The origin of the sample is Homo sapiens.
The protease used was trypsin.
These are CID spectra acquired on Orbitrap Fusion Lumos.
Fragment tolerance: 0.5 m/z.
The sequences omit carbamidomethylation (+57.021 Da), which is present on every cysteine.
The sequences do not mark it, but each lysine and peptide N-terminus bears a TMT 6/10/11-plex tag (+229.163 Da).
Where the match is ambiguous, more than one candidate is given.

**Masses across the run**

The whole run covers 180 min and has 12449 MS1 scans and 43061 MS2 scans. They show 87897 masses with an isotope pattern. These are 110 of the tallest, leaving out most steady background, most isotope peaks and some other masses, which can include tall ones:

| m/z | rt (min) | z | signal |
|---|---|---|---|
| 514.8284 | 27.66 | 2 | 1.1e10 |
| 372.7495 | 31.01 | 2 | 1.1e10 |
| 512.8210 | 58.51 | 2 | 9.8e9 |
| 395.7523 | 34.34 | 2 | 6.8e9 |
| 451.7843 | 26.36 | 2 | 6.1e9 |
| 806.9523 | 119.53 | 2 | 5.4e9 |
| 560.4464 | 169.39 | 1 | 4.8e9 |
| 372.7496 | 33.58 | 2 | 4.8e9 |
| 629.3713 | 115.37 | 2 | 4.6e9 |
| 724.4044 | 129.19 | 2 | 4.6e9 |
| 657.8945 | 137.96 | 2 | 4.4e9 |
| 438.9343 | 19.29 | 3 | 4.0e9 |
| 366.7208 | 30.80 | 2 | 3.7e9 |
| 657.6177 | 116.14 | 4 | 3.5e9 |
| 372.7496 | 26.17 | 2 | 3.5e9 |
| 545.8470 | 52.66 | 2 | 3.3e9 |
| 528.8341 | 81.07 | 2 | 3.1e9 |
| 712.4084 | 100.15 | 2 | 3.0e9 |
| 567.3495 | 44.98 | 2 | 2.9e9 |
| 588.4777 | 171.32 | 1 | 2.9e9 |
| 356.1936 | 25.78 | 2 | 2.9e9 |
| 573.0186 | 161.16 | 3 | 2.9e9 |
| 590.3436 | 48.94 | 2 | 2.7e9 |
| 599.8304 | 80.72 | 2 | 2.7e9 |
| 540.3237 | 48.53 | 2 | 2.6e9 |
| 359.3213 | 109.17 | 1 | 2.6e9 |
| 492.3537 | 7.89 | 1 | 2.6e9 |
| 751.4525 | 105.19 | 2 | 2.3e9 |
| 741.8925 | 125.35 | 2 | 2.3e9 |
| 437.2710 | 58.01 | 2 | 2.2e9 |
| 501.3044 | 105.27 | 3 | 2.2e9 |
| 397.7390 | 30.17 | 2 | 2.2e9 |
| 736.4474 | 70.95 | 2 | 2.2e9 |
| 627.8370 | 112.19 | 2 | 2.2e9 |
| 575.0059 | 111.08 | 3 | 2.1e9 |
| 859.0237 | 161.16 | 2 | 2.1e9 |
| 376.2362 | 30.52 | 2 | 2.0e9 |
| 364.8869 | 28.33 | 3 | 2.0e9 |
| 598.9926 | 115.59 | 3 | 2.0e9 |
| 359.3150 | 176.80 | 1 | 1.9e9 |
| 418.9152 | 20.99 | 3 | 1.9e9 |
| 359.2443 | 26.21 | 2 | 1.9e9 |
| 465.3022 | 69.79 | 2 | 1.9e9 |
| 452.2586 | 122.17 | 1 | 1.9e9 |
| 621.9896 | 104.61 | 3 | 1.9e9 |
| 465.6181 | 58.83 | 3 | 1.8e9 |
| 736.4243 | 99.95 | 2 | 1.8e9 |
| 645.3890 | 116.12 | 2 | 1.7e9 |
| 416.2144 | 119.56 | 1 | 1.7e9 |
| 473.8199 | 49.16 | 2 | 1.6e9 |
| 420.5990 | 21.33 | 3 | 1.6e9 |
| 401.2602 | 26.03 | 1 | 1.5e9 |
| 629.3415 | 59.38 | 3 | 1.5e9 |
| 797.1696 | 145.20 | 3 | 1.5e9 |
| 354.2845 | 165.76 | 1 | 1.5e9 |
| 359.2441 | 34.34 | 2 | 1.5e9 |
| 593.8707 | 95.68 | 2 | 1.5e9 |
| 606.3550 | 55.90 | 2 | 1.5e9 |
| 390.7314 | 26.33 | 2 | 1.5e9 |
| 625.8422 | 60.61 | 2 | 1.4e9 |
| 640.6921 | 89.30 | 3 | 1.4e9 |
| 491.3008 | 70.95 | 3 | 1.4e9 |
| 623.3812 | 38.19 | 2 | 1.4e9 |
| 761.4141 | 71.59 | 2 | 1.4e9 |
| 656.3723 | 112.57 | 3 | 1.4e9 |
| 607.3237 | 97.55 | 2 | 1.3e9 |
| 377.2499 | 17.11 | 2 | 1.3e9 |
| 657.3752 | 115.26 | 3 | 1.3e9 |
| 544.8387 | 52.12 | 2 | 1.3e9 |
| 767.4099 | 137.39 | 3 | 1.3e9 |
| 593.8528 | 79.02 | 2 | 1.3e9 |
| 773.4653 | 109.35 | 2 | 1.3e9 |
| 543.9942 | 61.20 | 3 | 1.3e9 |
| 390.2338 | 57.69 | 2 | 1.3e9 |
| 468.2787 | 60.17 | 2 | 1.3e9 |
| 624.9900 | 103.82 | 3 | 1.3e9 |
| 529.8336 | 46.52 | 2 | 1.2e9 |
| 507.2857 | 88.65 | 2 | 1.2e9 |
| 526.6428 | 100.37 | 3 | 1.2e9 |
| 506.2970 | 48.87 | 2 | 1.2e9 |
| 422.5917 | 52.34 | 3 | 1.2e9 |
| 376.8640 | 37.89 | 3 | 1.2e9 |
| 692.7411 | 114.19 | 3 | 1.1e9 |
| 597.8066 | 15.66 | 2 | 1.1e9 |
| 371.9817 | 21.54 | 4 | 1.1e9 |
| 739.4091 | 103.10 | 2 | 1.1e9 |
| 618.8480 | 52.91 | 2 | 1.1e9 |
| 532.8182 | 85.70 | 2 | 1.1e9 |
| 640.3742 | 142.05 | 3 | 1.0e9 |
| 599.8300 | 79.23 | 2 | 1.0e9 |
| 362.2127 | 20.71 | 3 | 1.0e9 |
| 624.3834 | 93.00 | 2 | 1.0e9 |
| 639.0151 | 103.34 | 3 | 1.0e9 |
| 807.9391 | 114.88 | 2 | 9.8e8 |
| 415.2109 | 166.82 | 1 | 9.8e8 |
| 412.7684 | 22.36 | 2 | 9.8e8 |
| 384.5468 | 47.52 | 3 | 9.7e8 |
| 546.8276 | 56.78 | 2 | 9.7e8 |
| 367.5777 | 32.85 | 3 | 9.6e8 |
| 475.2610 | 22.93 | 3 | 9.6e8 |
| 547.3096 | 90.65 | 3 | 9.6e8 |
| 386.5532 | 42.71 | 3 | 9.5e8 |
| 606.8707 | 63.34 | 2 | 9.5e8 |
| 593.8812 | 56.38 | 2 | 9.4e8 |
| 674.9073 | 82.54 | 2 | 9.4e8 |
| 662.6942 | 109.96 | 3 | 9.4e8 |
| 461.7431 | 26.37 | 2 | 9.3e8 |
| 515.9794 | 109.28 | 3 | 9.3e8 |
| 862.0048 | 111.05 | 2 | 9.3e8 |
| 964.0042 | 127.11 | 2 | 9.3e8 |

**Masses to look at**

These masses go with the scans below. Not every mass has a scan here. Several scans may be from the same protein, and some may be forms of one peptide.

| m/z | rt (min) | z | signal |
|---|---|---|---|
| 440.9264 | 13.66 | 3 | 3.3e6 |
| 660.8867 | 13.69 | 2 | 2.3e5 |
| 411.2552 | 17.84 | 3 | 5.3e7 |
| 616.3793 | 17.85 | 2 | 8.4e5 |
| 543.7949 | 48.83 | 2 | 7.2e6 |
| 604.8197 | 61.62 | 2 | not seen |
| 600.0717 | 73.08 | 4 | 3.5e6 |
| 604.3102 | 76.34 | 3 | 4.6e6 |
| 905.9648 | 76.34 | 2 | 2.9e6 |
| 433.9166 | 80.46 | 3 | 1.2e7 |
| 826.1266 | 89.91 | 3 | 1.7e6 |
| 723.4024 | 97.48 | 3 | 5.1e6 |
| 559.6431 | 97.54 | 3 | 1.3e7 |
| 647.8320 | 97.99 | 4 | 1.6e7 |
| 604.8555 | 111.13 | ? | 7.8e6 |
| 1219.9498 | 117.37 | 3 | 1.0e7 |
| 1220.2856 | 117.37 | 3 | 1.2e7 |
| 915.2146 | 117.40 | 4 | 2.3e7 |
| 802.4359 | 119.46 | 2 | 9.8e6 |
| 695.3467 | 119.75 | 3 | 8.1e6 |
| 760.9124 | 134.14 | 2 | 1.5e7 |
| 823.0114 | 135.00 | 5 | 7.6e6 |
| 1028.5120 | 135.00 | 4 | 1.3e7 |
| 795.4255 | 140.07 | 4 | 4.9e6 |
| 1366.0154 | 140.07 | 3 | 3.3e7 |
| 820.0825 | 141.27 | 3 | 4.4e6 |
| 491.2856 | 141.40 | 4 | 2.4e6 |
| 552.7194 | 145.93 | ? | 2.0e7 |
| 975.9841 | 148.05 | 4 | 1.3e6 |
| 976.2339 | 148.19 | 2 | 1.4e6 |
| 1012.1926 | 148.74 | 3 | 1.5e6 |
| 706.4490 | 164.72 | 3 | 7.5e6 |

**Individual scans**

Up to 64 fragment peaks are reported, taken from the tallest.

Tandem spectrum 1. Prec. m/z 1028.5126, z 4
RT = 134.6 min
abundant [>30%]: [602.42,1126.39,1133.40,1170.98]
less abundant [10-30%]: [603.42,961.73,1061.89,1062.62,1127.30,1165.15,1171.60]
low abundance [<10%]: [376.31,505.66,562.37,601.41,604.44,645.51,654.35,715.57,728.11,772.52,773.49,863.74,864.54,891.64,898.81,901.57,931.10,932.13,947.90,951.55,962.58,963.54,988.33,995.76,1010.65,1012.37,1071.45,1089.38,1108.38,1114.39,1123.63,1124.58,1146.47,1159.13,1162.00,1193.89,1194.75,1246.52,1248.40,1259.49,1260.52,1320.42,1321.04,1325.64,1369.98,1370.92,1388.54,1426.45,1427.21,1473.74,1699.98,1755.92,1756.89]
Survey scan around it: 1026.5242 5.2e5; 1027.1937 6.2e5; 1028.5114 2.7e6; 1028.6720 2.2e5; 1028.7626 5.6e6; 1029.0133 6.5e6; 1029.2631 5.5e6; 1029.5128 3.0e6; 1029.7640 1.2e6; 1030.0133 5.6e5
What it could be:
  CSEGSFLLTTFPRPVTVEPM[+15.9949]DQLDDEEGLPEK [high]
Protein: Non-POU domain-containing octamer-binding protein (NONO, Q15233)
Ions assigned:
m/z 376.31: y1
m/z 602.42: y3
m/z 603.42: y3 13C
m/z 715.57: y4
m/z 728.11: b11-18^2
m/z 772.52: y5
m/z 773.49: y5 13C
m/z 901.57: y6
m/z 931.10: y14^2
m/z 961.73: b15^2
m/z 1010.65: b7
m/z 1061.89: b17^2
m/z 1123.63: b8
m/z 1124.58: b8 13C
m/z 1126.39: b18^2
m/z 1193.89: y19^2
m/z 1248.40: b20^2
m/z 1260.52: y9
m/z 1320.42: y21^2
m/z 1325.64: b10
m/z 1369.98: b22^2
m/z 1426.45: b23^2

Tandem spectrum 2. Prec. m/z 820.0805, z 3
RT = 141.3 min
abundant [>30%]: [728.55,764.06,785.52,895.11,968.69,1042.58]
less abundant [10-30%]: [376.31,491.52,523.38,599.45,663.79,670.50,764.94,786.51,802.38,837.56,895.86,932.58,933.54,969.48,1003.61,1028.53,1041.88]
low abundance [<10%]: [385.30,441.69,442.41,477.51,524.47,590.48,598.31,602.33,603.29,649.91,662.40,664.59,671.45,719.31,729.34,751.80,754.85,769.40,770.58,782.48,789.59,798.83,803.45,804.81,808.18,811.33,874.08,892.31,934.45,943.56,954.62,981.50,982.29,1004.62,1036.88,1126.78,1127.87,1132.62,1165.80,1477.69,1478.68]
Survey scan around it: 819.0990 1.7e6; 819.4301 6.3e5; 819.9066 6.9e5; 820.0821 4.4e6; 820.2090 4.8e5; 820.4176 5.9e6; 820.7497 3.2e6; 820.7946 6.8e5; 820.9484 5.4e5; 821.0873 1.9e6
What it could be:
  ELCHLVSEEEAFDFFK [high]
Protein: Pseudouridylate synthase PUS7L (PUS7L, Q9H0K6)
Ions assigned:
m/z 376.31: y1
m/z 385.30: b4^2
m/z 491.52: b6^2
m/z 523.38: y2
m/z 524.47: y2 13C
m/z 590.48: b8-18^2
m/z 599.45: b8^2
m/z 663.79: b9^2
m/z 670.50: y3
m/z 671.45: y3 13C
m/z 728.55: b10^2
m/z 764.06: b11^2
m/z 769.40: b4
m/z 785.52: y4
m/z 786.51: y4 13C
m/z 837.56: b12^2
m/z 895.11: b13^2
m/z 932.58: y5
m/z 933.54: y5 13C
m/z 968.69: b14^2
m/z 981.50: b6
m/z 1003.61: y6
m/z 1004.62: y6 13C
m/z 1132.62: y7
m/z 1477.69: y10
m/z 1478.68: y10 13C

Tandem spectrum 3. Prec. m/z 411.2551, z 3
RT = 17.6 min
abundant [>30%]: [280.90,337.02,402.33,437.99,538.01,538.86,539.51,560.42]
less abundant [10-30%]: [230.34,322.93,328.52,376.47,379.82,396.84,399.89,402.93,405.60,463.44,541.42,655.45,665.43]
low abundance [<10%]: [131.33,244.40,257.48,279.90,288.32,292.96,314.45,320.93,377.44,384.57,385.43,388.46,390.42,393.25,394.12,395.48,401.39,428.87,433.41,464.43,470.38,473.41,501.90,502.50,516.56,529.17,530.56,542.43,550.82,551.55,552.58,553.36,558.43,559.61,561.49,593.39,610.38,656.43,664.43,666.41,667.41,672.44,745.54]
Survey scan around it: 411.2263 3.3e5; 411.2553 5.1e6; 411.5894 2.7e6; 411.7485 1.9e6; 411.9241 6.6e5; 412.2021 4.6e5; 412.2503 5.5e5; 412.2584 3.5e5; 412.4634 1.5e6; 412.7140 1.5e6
What it could be:
  RTANPSK [high]
Protein: Clathrin interactor 1 (CLINT1, Q14677)
Ions assigned:
m/z 280.90: y3^2
m/z 337.02: b4^2
m/z 376.47: y1
m/z 377.44: y1 13C
m/z 385.43: b5^2
m/z 405.60: p-18^3
m/z 428.87: b6^2
m/z 463.44: y2
m/z 464.43: y2 13C
m/z 530.56: a3
m/z 541.42: b3-17
m/z 558.43: b3
m/z 560.42: y3
m/z 561.49: y3 13C
m/z 672.44: b4
m/z 745.54: y5

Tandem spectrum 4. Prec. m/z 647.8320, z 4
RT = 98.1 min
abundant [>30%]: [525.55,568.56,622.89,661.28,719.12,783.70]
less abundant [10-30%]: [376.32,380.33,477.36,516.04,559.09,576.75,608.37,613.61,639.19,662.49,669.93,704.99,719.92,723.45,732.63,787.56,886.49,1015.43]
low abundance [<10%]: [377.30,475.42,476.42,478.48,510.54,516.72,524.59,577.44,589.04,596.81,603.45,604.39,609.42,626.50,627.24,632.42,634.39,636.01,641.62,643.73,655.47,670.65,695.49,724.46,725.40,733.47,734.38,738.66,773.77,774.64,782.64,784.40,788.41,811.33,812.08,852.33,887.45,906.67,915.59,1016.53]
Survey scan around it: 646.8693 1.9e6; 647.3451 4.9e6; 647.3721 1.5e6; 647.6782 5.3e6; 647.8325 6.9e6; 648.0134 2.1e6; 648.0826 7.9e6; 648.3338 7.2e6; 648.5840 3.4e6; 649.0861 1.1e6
What it could be:
  KGDQCEFLHEYDMTK [high]
Protein: Cleavage and polyadenylation specificity factor subunit 4 (CPSF4, O95639)
Ions assigned:
m/z 376.32: y1
m/z 377.30: y1 13C
m/z 380.33: b3^2
m/z 477.36: y2
m/z 478.48: y2 13C
m/z 525.55: b9^3
m/z 576.75: y7^2
m/z 589.04: b6^2
m/z 608.37: y3
m/z 609.42: y3 13C
m/z 622.89: b11^3
m/z 626.50: b2-18
m/z 661.28: b12^3
m/z 704.99: b13^3
m/z 719.12: b8^2
m/z 723.45: y4
m/z 724.46: y4 13C
m/z 787.56: b9^2
m/z 886.49: y5
m/z 887.45: y5 13C
m/z 915.59: y12^2
m/z 1015.43: y6
m/z 1016.53: y6 13C

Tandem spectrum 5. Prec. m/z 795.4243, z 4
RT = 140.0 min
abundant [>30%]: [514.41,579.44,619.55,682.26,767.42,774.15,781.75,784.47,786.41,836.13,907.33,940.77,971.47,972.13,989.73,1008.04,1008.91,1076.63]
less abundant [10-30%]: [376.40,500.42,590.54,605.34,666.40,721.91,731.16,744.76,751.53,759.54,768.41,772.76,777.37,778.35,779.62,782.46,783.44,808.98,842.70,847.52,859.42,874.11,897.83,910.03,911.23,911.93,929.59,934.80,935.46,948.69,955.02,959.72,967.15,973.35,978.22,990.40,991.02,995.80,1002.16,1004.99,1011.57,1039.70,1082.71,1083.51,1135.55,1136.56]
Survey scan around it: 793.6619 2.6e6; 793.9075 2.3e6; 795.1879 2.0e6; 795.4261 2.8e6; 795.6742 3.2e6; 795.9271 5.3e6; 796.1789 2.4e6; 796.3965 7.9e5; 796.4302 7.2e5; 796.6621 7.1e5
What it could be:
  ETPLKPIPVEALCDFEGEQGLISR and a sodium ion in place of a proton (+21.982 Da), position not fixed by the fragments [low]
Protein: Periplakin (PPL, O60437), if the peptide is right
Ions assigned:
m/z 514.41: b5^2
m/z 579.44: y10^2
m/z 619.55: b7^2
m/z 808.98: y14^2
m/z 859.42: y8
m/z 907.33: y22^3
m/z 971.47: y17^2
m/z 1011.57: b14^2
m/z 1076.63: y19^2

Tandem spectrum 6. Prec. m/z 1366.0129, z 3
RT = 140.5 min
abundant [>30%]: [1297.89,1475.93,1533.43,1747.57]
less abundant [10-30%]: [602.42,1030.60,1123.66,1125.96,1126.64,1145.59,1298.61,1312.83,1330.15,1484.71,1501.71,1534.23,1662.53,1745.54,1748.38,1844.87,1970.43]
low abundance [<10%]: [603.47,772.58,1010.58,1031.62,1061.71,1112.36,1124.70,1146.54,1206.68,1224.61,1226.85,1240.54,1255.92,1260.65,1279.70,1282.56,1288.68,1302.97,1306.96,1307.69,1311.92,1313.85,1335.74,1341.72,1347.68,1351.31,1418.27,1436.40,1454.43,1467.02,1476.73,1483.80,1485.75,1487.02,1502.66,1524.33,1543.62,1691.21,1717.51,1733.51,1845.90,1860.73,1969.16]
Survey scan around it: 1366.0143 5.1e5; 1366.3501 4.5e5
What it could be:
  CSEGSFLLTTFPRPVTVEPMDQLDDEEGLPEK at M+1 [medium]
  CSEGSFLLTTFPRPVTVEPMDQ[+0.9840]LDDEEGLPEK [very low]
Protein: Non-POU domain-containing octamer-binding protein (NONO, Q15233)
Ions assigned for the first candidate:
m/z 602.42: y3
m/z 603.47: y3 13C
m/z 772.58: y5
m/z 1010.58: b7
m/z 1030.60: y7
m/z 1031.62: y7 13C
m/z 1061.71: b17^2
m/z 1123.66: b8
m/z 1124.70: b8 13C
m/z 1125.96: b18^2
m/z 1145.59: y8
m/z 1146.54: y8 13C
m/z 1206.68: b9-18
m/z 1224.61: b9
m/z 1240.54: b20^2
m/z 1260.65: y9
m/z 1288.68: b21-18^2
m/z 1297.89: b21^2
m/z 1307.69: b10-18
m/z 1418.27: b23^2
m/z 1436.40: y23^2
m/z 1467.02: b24-18^2
m/z 1475.93: b24^2
m/z 1483.80: y11-18
m/z 1484.71: y11-17
m/z 1485.75: y11-17 13C
m/z 1487.02: y24^2
m/z 1501.71: y11
m/z 1502.66: y11 13C
m/z 1524.33: b25-18^2
m/z 1533.43: b25^2
m/z 1543.62: y25^2
m/z 1662.53: b27^2
m/z 1691.21: b28^2
m/z 1745.54: y29^2
m/z 1747.57: b29^2
m/z 1844.87: y14
m/z 1845.90: y14 13C
m/z 1860.73: b31^2

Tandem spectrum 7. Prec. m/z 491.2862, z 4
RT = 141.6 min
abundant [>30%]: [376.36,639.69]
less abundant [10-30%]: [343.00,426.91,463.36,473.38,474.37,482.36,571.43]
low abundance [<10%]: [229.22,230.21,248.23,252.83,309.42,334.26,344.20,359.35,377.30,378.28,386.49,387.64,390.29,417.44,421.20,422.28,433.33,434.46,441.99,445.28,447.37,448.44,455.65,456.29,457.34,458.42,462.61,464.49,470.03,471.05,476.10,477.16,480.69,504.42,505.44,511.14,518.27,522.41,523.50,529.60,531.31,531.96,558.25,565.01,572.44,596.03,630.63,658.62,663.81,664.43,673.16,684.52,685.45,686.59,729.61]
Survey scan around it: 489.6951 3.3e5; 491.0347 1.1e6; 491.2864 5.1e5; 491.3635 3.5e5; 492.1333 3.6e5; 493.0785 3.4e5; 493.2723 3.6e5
What it could be:
  LDIISEDISELQK at M+1 [high]
Protein: Nucleoporin p54 (NUP54, Q7Z3B4)
Ions assigned:
m/z 343.00: b4^2
m/z 376.36: y1
m/z 377.30: y1 13C
m/z 458.42: b2
m/z 504.42: y2
m/z 505.44: y2 13C
m/z 571.43: b3
m/z 572.44: b3 13C
m/z 639.69: y9^2
m/z 684.52: b4
m/z 685.45: b4 13C

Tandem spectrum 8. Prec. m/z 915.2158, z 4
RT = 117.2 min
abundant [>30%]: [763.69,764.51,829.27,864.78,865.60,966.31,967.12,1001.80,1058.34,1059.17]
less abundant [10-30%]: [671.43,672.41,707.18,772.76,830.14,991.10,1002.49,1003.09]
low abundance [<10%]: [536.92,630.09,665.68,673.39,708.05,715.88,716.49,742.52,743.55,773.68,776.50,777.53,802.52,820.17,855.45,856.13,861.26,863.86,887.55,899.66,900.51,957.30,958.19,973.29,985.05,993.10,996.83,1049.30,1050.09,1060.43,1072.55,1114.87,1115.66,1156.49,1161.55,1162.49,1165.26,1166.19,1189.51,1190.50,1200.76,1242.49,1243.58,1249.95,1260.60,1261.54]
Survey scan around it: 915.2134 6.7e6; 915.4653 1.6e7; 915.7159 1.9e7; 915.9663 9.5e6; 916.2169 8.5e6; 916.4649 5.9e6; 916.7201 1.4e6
What it could be:
  VLSSCPQAGEATLLAPSTEAGGGLTCASAPQGTLR [fairly high]
Protein: DNA-directed RNA polymerase I subunit RPA34 (POLR1G, O15446)
Ions assigned:
m/z 630.09: b10^2
m/z 671.43: y6
m/z 672.41: y6 13C
m/z 742.52: y7
m/z 743.55: y7 13C
m/z 772.76: b13^2
m/z 776.50: b5
m/z 777.53: b5 13C
m/z 829.27: y8 or b14^2
m/z 900.51: y9
m/z 966.31: y20^2
m/z 1001.80: y21^2
m/z 1058.34: y22^2
m/z 1060.43: y10
m/z 1072.55: b8
m/z 1114.87: y23^2
m/z 1161.55: y11
m/z 1165.26: y24^2
m/z 1200.76: y25^2

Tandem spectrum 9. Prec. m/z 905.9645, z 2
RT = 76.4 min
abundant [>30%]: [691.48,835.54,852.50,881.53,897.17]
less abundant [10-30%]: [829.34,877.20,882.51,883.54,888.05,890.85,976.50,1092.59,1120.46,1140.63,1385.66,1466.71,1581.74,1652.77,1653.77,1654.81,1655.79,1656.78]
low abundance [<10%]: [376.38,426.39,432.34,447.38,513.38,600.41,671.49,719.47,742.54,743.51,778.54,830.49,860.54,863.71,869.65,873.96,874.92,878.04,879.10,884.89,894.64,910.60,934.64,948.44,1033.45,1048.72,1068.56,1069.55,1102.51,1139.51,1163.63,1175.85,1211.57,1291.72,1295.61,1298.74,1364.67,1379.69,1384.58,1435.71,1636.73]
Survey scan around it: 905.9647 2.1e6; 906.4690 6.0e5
What it could be:
  DGNSCNVGSPFAK [high]
Protein: DNA polymerase subunit gamma-1 (POLG, P54098)
Ions assigned:
m/z 376.38: y1
m/z 447.38: y2
m/z 691.48: y4
m/z 778.54: y5
m/z 835.54: y6
m/z 877.20: b6
m/z 878.04: b6 13C
m/z 897.17: p-18^2
m/z 934.64: y7
m/z 948.44: a7
m/z 976.50: b7
m/z 1033.45: b8
m/z 1048.72: y8
m/z 1102.51: b9-18
m/z 1120.46: b9
m/z 1295.61: y10
m/z 1364.67: b11
m/z 1435.71: b12
m/z 1466.71: y12

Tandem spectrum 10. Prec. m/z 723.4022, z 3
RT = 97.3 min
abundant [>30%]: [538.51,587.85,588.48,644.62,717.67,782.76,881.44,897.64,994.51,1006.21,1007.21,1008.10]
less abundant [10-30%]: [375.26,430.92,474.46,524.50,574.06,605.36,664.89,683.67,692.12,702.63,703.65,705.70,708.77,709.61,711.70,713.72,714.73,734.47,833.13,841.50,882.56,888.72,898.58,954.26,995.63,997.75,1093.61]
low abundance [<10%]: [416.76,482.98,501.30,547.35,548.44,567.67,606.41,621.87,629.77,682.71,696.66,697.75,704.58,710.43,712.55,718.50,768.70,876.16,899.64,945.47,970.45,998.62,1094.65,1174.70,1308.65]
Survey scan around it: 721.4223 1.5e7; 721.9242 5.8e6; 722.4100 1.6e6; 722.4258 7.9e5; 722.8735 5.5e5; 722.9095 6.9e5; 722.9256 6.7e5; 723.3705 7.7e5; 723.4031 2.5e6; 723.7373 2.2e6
What it could be:
  KSGESQVLFETEISR [high]
Protein: Heat shock 70 kDa protein 13 (HSPA13, P48723)
Ions assigned:
m/z 375.26: y3
m/z 430.92: b4^2
m/z 474.46: b5^2
m/z 538.51: b6^2
m/z 547.35: y9^2
m/z 587.85: b7^2
m/z 605.36: y5
m/z 606.41: y5 13C
m/z 644.62: b8^2
m/z 717.67: p-18^3
m/z 734.47: y6
m/z 782.76: b10^2
m/z 833.13: b11^2
m/z 881.44: y7
m/z 882.56: y7 13C
m/z 888.72: b12-18^2
m/z 897.64: b12^2
m/z 954.26: b13^2
m/z 994.51: y8
m/z 995.63: y8 13C
m/z 997.75: b14^2
m/z 1093.61: y9
m/z 1094.65: y9 13C
m/z 1174.70: b7
m/z 1308.65: y11

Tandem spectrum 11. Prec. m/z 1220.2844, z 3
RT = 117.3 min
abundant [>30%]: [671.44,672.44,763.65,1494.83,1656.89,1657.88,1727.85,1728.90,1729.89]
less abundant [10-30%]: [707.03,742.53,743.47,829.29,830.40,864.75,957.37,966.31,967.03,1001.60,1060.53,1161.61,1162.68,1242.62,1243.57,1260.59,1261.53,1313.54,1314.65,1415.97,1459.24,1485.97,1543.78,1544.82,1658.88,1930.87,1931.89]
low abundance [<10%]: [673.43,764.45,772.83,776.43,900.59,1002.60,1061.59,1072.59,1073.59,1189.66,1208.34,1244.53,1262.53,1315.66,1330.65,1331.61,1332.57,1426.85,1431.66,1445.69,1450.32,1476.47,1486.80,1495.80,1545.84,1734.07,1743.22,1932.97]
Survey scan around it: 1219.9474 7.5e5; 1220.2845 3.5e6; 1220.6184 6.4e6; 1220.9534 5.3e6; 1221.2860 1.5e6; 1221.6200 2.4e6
Against scan 8, this peptide measures about 1.00 Da heavier. Recurring here: scan 8's b5, y6, y7, y9, y10, y11, y20^2 and y21^2.
What it could be:
  VLSSCPQ[+0.9840]AGEATLLAPSTEAGGGLTCASAPQGTLR [fairly high]
Protein: DNA-directed RNA polymerase I subunit RPA34 (POLR1G, O15446)
Ions assigned:
m/z 671.44: y6
m/z 672.44: y6 13C
m/z 742.53: y7
m/z 743.47: y7 13C
m/z 776.43: b5
m/z 900.59: y9
m/z 966.31: y20^2
m/z 1001.60: y21^2
m/z 1060.53: y10
m/z 1061.59: y10 13C
m/z 1073.59: b8
m/z 1161.61: y11
m/z 1242.62: b10-17
m/z 1243.57: b10-17 13C
m/z 1330.65: b11
m/z 1331.61: y13
m/z 1332.57: y13 13C
m/z 1415.97: b27^2
m/z 1431.66: b12
m/z 1445.69: y15
m/z 1450.32: b28-18^2
m/z 1459.24: b28^2
m/z 1485.97: b29-18^2
m/z 1494.83: b29^2
m/z 1544.82: b13
m/z 1545.84: b13 13C
m/z 1656.89: y34-18^2
m/z 1728.90: b15
m/z 1729.89: b15 13C
m/z 1734.07: b34-18^2
m/z 1743.22: b34^2
m/z 1930.87: y20
m/z 1931.89: y20 13C

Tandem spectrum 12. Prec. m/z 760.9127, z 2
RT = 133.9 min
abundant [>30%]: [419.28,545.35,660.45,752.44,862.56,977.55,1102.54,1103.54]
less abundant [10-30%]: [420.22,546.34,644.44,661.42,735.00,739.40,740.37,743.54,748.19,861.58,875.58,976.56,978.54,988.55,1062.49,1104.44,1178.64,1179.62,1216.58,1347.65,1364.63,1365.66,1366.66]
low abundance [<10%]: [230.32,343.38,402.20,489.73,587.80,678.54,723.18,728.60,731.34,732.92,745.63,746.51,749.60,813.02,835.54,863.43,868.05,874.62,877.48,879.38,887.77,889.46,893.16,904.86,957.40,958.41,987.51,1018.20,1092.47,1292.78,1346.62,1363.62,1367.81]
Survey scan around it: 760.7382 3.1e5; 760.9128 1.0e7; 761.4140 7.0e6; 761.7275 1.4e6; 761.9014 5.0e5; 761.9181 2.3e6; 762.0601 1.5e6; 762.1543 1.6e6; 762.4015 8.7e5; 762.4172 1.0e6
What it could be:
  LSDDTLLDIMR [high]
Protein: Hexokinase HKDC1 (HKDC1, Q2TB90)
Ions assigned:
m/z 343.38: b1
m/z 419.28: y3
m/z 545.35: b3
m/z 660.45: b4
m/z 743.54: y6-17 or b5-18
m/z 861.58: y7
m/z 874.62: b6
m/z 958.41: y8-18
m/z 976.56: y8
m/z 987.51: b7
m/z 1102.54: b8
m/z 1178.64: y10
m/z 1346.62: b10

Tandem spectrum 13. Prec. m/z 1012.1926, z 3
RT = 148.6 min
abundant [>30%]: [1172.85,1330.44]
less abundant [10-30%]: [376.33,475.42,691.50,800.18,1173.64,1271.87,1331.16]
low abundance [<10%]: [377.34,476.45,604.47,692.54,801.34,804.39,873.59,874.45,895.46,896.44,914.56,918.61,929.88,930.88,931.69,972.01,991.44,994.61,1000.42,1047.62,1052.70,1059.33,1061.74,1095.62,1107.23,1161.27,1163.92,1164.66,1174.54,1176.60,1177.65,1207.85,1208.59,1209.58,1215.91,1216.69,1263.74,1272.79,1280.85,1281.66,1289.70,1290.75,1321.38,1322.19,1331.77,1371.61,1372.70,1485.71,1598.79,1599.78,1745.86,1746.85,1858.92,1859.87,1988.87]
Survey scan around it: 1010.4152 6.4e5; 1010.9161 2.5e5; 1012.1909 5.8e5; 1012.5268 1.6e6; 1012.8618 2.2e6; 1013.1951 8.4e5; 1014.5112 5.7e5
What it could be:
  SEGYNDLSLYNLFLEENISEVK [high]
Protein: Pannexin-1 (PANX1, Q96RD7)
Ions assigned:
m/z 376.33: y1
m/z 377.34: y1 13C
m/z 475.42: y2
m/z 476.45: y2 13C
m/z 604.47: y3
m/z 691.50: y4
m/z 692.54: y4 13C
m/z 800.18: b12^2
m/z 873.59: b13^2
m/z 895.46: b6
m/z 896.44: b6 13C
m/z 918.61: y6
m/z 991.44: b7-17
m/z 994.61: b15^2
m/z 1047.62: y7
m/z 1061.74: y16-18^2
m/z 1095.62: b8
m/z 1107.23: b17-18^2
m/z 1172.85: b18^2
m/z 1176.60: y8
m/z 1177.65: y8 13C
m/z 1208.59: b9
m/z 1209.58: b9 13C
m/z 1271.87: b20-18^2
m/z 1280.85: b20^2
m/z 1289.70: y9
m/z 1290.75: y9 13C
m/z 1321.38: b21-18^2
m/z 1330.44: b21^2
m/z 1371.61: b10
m/z 1372.70: b10 13C
m/z 1485.71: b11
m/z 1598.79: b12
m/z 1599.78: b12 13C
m/z 1745.86: b13
m/z 1746.85: b13 13C
m/z 1858.92: b14
m/z 1859.87: b14 13C

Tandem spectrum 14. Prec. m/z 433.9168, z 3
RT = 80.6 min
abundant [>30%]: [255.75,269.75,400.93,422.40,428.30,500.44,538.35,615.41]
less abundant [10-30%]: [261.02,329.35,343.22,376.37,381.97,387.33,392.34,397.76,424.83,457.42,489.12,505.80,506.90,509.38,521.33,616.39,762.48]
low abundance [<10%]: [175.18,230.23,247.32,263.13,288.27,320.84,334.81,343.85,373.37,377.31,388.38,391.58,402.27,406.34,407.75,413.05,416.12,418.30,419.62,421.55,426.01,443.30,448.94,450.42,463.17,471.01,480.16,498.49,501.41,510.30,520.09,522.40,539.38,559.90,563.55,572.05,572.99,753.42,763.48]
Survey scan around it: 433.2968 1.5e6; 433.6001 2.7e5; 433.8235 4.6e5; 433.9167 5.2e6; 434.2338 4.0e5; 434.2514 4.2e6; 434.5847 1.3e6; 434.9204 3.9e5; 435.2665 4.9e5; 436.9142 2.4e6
What it could be:
  GNHFDIVIR [high]
Protein: Pseudouridylate synthase PUS7L (PUS7L, Q9H0K6)
Ions assigned:
m/z 175.18: y1
m/z 269.75: b3^2
m/z 288.27: y2
m/z 343.22: b4^2
m/z 381.97: y6^2
m/z 387.33: y3
m/z 388.38: y3 13C
m/z 400.93: b5^2
m/z 428.30: p-18^3
m/z 450.42: y7^2
m/z 457.42: b6^2
m/z 500.44: y4
m/z 501.41: y4 13C
m/z 521.33: b3-17
m/z 522.40: b3-17 13C
m/z 538.35: b3
m/z 539.38: b3 13C
m/z 615.41: y5
m/z 616.39: y5 13C
m/z 762.48: y6
m/z 763.48: y6 13C

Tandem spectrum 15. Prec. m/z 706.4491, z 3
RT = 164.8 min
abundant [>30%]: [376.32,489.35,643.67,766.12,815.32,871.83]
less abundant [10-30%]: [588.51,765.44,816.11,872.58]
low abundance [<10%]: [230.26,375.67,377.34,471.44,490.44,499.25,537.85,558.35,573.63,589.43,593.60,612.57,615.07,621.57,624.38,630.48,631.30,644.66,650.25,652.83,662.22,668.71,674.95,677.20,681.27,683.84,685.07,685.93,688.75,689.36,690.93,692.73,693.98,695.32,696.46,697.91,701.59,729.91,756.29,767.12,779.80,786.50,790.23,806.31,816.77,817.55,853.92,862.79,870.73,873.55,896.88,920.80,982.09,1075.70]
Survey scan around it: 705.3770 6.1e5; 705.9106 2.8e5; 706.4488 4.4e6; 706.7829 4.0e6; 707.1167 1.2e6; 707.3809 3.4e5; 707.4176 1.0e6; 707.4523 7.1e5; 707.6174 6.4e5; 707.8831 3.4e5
What it could be:
  VLSLFDGIATGLLVLK [fairly high]
Protein: DNA (cytosine-5)-methyltransferase 3A (DNMT3A, Q9Y6K1)
Ions assigned:
m/z 376.32: y1
m/z 377.34: y1 13C
m/z 489.35: y2
m/z 490.44: y2 13C
m/z 537.85: b8^2
m/z 573.63: b9^2
m/z 588.51: y3
m/z 589.43: y3 13C
m/z 615.07: b10-18^2
m/z 643.67: b11-18^2
m/z 701.59: y4
m/z 765.44: b13^2
m/z 815.32: b14^2
m/z 871.83: b15^2 or y6

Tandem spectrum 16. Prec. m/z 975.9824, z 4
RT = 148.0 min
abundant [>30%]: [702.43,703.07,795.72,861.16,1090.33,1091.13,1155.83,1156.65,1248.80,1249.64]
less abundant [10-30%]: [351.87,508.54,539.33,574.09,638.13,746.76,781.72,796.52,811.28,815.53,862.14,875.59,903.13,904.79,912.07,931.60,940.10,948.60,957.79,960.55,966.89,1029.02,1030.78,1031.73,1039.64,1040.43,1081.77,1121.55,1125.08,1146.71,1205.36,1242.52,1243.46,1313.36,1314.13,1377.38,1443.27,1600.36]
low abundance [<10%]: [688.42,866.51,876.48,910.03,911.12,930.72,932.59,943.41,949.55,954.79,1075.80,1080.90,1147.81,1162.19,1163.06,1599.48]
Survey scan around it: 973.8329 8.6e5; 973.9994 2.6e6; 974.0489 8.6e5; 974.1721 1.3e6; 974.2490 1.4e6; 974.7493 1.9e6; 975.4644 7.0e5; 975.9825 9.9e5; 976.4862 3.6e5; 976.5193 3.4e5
What it could be:
  KDLAEMQ[+0.9840]EWMTQAEEEYLERDFEYK at M+1 [medium]
  KDLAEMQEWMTQAEEEYLERDFEYK at M+2 [very low]
Protein: Utrophin (UTRN, P46939)
Ions assigned for the first candidate:
m/z 351.87: b2^2
m/z 508.54: b5^2
m/z 539.33: y2
m/z 574.09: b6^2
m/z 702.43: b2
m/z 703.07: b8^2
m/z 795.72: b9^2
m/z 815.53: y4 or b3
m/z 875.59: y11^2
m/z 912.07: b11^2
m/z 940.10: y12^2
m/z 1039.64: y14^2
m/z 1090.33: y15^2
m/z 1146.71: b6
m/z 1147.81: b6 13C
m/z 1155.83: y16^2
m/z 1205.36: b16^2
m/z 1248.80: y17^2
m/z 1313.36: y18^2
m/z 1443.27: y20^2

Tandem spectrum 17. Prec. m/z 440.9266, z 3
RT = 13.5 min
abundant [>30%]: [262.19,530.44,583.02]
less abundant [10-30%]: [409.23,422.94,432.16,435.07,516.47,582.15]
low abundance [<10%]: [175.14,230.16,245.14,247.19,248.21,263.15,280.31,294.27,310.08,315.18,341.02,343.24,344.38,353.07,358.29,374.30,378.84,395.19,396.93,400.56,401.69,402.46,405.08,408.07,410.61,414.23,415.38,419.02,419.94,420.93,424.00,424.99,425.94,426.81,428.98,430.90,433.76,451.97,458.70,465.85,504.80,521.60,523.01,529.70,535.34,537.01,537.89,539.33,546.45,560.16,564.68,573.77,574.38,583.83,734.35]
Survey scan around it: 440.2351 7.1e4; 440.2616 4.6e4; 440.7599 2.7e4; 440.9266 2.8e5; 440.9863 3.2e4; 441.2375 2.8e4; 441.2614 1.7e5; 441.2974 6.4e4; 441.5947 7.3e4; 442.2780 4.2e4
What it could be:
  KQSQESR [fairly high]
Protein: DNA-directed RNA polymerase I subunit RPA34 (POLR1G, O15446)
Ions assigned:
m/z 175.14: y1
m/z 262.19: y2
m/z 435.07: p-18^3
m/z 530.44: b5^2
m/z 573.77: b6^2
m/z 734.35: y6

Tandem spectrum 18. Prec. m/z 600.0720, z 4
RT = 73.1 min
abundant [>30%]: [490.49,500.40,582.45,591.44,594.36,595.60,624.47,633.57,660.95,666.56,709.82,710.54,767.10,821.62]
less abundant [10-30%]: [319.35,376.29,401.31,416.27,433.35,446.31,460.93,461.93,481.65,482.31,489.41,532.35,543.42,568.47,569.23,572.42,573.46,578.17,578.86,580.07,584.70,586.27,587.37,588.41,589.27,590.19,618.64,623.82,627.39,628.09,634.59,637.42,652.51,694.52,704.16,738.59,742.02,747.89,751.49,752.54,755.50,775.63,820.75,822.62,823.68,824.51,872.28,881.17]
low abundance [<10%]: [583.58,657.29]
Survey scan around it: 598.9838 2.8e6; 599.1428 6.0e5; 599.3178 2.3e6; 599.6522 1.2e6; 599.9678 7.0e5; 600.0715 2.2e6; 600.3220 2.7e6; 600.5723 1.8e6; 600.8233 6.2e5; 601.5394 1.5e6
What it could be:
  KEFGGPDGGDGGNGGHVILR [high]
Protein: Mitochondrial ribosome-associated GTPase 2 (MTG2, Q9H4K7)
Ions assigned:
m/z 401.31: y3
m/z 460.93: b4^2
m/z 489.41: b5^2
m/z 490.49: y10^2
m/z 500.40: y4
m/z 633.57: b16^3
m/z 637.42: y5
m/z 652.51: b9^2
m/z 666.56: b17^3
m/z 694.52: y6
m/z 709.82: b10^2
m/z 738.59: b11^2
m/z 751.49: y7
m/z 752.54: y7 13C
m/z 767.10: b12^2
m/z 881.17: b15^2

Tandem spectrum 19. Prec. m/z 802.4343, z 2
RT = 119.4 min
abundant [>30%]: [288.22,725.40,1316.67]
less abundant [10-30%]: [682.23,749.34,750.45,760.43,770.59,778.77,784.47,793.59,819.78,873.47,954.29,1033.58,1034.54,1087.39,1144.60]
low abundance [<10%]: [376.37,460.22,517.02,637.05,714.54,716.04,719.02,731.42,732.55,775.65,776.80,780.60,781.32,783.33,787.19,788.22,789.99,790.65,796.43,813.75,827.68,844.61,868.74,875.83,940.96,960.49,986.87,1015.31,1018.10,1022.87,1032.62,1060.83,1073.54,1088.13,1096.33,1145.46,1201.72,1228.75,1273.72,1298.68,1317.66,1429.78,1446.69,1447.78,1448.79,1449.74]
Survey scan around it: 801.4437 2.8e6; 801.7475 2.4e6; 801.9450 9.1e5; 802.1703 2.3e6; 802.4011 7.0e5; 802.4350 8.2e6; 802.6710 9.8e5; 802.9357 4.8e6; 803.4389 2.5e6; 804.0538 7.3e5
What it could be:
  TEGGWISLQDLR [high]
Protein: DNA polymerase subunit gamma-1 (POLG, P54098)
Ions assigned:
m/z 288.22: y2
m/z 460.22: b2
m/z 731.42: y6
m/z 760.43: b5
m/z 793.59: p-18^2
m/z 844.61: y7
m/z 873.47: b6
m/z 960.49: b7
m/z 1073.54: b8
m/z 1144.60: y10
m/z 1145.46: y10 13C
m/z 1201.72: b9
m/z 1273.72: y11
m/z 1298.68: b10-18
m/z 1316.67: b10
m/z 1317.66: b10 13C
m/z 1429.78: b11

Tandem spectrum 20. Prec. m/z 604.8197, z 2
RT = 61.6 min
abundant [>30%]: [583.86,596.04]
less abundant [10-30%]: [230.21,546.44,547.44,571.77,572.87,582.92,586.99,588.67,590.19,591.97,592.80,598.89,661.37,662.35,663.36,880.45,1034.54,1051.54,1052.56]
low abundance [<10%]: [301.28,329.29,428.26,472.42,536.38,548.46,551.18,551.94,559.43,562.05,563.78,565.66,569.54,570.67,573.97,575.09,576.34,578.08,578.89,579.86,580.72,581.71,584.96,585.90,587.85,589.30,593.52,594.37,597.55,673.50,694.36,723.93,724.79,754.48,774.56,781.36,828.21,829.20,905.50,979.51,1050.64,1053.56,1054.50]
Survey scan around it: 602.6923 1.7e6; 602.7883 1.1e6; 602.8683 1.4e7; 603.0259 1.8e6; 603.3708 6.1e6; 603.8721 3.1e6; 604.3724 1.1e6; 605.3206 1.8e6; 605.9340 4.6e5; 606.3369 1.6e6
What it could be:
  VVMNTMER [high]
Protein: Protein unc-13 homolog B (UNC13B, O14795)
Ions assigned:
m/z 301.28: a1
m/z 329.29: b1
m/z 428.26: b2
m/z 536.38: y4
m/z 559.43: b3
m/z 596.04: p-18^2
m/z 673.50: b4
m/z 774.56: b5
m/z 781.36: y6
m/z 880.45: y7
m/z 905.50: b6
m/z 1034.54: b7

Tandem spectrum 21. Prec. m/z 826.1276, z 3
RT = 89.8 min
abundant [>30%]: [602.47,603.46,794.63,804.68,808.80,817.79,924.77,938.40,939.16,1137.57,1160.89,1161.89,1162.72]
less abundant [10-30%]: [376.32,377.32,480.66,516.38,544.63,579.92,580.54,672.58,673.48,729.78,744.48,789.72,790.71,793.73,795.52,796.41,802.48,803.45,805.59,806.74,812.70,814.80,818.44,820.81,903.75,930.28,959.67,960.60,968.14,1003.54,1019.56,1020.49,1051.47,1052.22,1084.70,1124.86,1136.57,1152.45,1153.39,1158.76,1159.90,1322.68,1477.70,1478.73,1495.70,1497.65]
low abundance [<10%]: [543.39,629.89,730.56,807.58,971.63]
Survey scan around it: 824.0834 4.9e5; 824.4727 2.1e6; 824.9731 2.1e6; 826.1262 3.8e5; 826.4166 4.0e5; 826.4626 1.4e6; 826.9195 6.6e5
What it could be:
  NQAEMSELSVAQKPEK [high]
Protein: Isoform 3 of Zinc finger CCCH domain-containing protein 14 (ZC3H14, Q6PJT7-3) (or a close relative)
Ions assigned:
m/z 376.32: y1
m/z 543.39: b3
m/z 544.63: y5^2
m/z 579.92: y6^2
m/z 602.47: y3
m/z 603.46: y3 13C
m/z 729.78: y9^2
m/z 803.45: b5
m/z 938.40: b13^2
m/z 959.67: y4
m/z 1003.54: y14^2
m/z 1019.56: b7
m/z 1051.47: b15^2
m/z 1158.76: y6

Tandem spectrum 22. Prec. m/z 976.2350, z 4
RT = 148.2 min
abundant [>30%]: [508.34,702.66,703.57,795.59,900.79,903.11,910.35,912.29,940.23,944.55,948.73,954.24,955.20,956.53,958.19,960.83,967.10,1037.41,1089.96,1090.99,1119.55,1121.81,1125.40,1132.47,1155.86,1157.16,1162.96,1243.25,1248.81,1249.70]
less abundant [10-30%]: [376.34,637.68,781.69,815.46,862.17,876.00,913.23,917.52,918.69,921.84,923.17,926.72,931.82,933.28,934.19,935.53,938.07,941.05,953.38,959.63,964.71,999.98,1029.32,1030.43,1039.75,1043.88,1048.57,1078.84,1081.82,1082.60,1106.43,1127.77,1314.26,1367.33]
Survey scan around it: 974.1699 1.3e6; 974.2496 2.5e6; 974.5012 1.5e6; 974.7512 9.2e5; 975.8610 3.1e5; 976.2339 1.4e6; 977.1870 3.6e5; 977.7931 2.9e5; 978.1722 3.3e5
What it could be:
  KDLAEMQEWMTQAEEEYLERDFEYK at M+3 [high]
Protein: Utrophin (UTRN, P46939)
Ions assigned:
m/z 376.34: y1
m/z 508.34: b5^2
m/z 702.66: b8^2 or b2
m/z 795.59: b9^2
m/z 815.46: y4 or b3
m/z 940.23: y12^2
m/z 1039.75: y14^2
m/z 1089.96: y15^2
m/z 1155.86: y16^2
m/z 1248.81: y17^2

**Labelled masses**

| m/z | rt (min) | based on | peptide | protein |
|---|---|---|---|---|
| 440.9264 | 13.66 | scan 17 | KQSQESR | POLR1G |
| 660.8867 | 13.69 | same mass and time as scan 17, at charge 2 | KQSQESR | POLR1G |
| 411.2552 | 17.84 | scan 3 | RTANPSK | CLINT1 |
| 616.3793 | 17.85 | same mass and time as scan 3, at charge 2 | RTANPSK | CLINT1 |
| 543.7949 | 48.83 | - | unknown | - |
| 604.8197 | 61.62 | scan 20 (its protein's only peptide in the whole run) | VVMNTMER | UNC13B (rests on one peptide) |
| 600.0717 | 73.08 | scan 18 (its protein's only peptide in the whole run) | KEFGGPDGGDGGNGGHVILR | MTG2 (rests on one peptide) |
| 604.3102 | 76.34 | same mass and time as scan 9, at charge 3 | DGNSCNVGSPFAK | POLG |
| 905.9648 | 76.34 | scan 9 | DGNSCNVGSPFAK | POLG |
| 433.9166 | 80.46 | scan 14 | GNHFDIVIR | PUS7L |
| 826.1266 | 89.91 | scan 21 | NQAEMSELSVAQKPEK | ZC3H14 (or a close relative) |
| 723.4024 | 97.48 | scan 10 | KSGESQVLFETEISR | HSPA13 |
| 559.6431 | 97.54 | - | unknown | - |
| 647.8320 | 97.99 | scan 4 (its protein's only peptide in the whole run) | KGDQCEFLHEYDMTK | CPSF4 (rests on one peptide) |
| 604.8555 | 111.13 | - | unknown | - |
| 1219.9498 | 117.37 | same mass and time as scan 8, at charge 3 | VLSSCPQAGEATLLAPSTEAGGGLTCASAPQGTLR | POLR1G |
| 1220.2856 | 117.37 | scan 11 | VLSSCPQ[+0.9840]AGEATLLAPSTEAGGGLTCASAPQGTLR | POLR1G |
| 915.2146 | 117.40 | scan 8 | VLSSCPQAGEATLLAPSTEAGGGLTCASAPQGTLR | POLR1G |
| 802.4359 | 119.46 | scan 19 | TEGGWISLQDLR | POLG |
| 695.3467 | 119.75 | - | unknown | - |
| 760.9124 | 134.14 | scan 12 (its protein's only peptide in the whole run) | LSDDTLLDIMR | HKDC1 (rests on one peptide) |
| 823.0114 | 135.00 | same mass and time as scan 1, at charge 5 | CSEGSFLLTTFPRPVTVEPM[+15.9949]DQLDDEEGLPEK | NONO |
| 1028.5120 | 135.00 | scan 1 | CSEGSFLLTTFPRPVTVEPM[+15.9949]DQLDDEEGLPEK | NONO |
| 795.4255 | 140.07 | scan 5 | ETPLKPIPVEALCDFEGEQGLISR, carrying a sodium ion in place of a proton (+21.982 Da) at an undetermined site (only a guess) | PPL, if the peptide is right |
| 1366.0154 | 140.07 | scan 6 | CSEGSFLLTTFPRPVTVEPMDQLDDEEGLPEK at M+1 (modification uncertain) | NONO |
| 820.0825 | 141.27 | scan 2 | ELCHLVSEEEAFDFFK | PUS7L |
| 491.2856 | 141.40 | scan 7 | LDIISEDISELQK at M+1 | NUP54 |
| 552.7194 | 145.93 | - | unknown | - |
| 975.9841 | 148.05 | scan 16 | KDLAEMQ[+0.9840]EWMTQAEEEYLERDFEYK at M+1 (uncertain) | UTRN |
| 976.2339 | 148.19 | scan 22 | KDLAEMQEWMTQAEEEYLERDFEYK at M+3 | UTRN |
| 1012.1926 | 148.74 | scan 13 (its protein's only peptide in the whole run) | SEGYNDLSLYNLFLEENISEVK | PANX1 (rests on one peptide) |
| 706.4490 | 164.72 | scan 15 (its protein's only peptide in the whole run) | VLSLFDGIATGLLVLK | DNMT3A (rests on one peptide) |

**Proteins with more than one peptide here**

- Scans 2 and 14: 2 peptides of Pseudouridylate synthase PUS7L (PUS7L, Q9H0K6). These scans cover residues 205-220 and 389-397 of its 701 residues.
- Scans 8, 11 and 17: 2 peptides of DNA-directed RNA polymerase I subunit RPA34 (POLR1G, O15446). These scans cover residues 82-116 and 465-471 of its 510 residues.
- Scans 9 and 19: 2 peptides of DNA polymerase subunit gamma-1 (POLG, P54098). These scans cover residues 756-768 and 1015-1026 of its 1239 residues.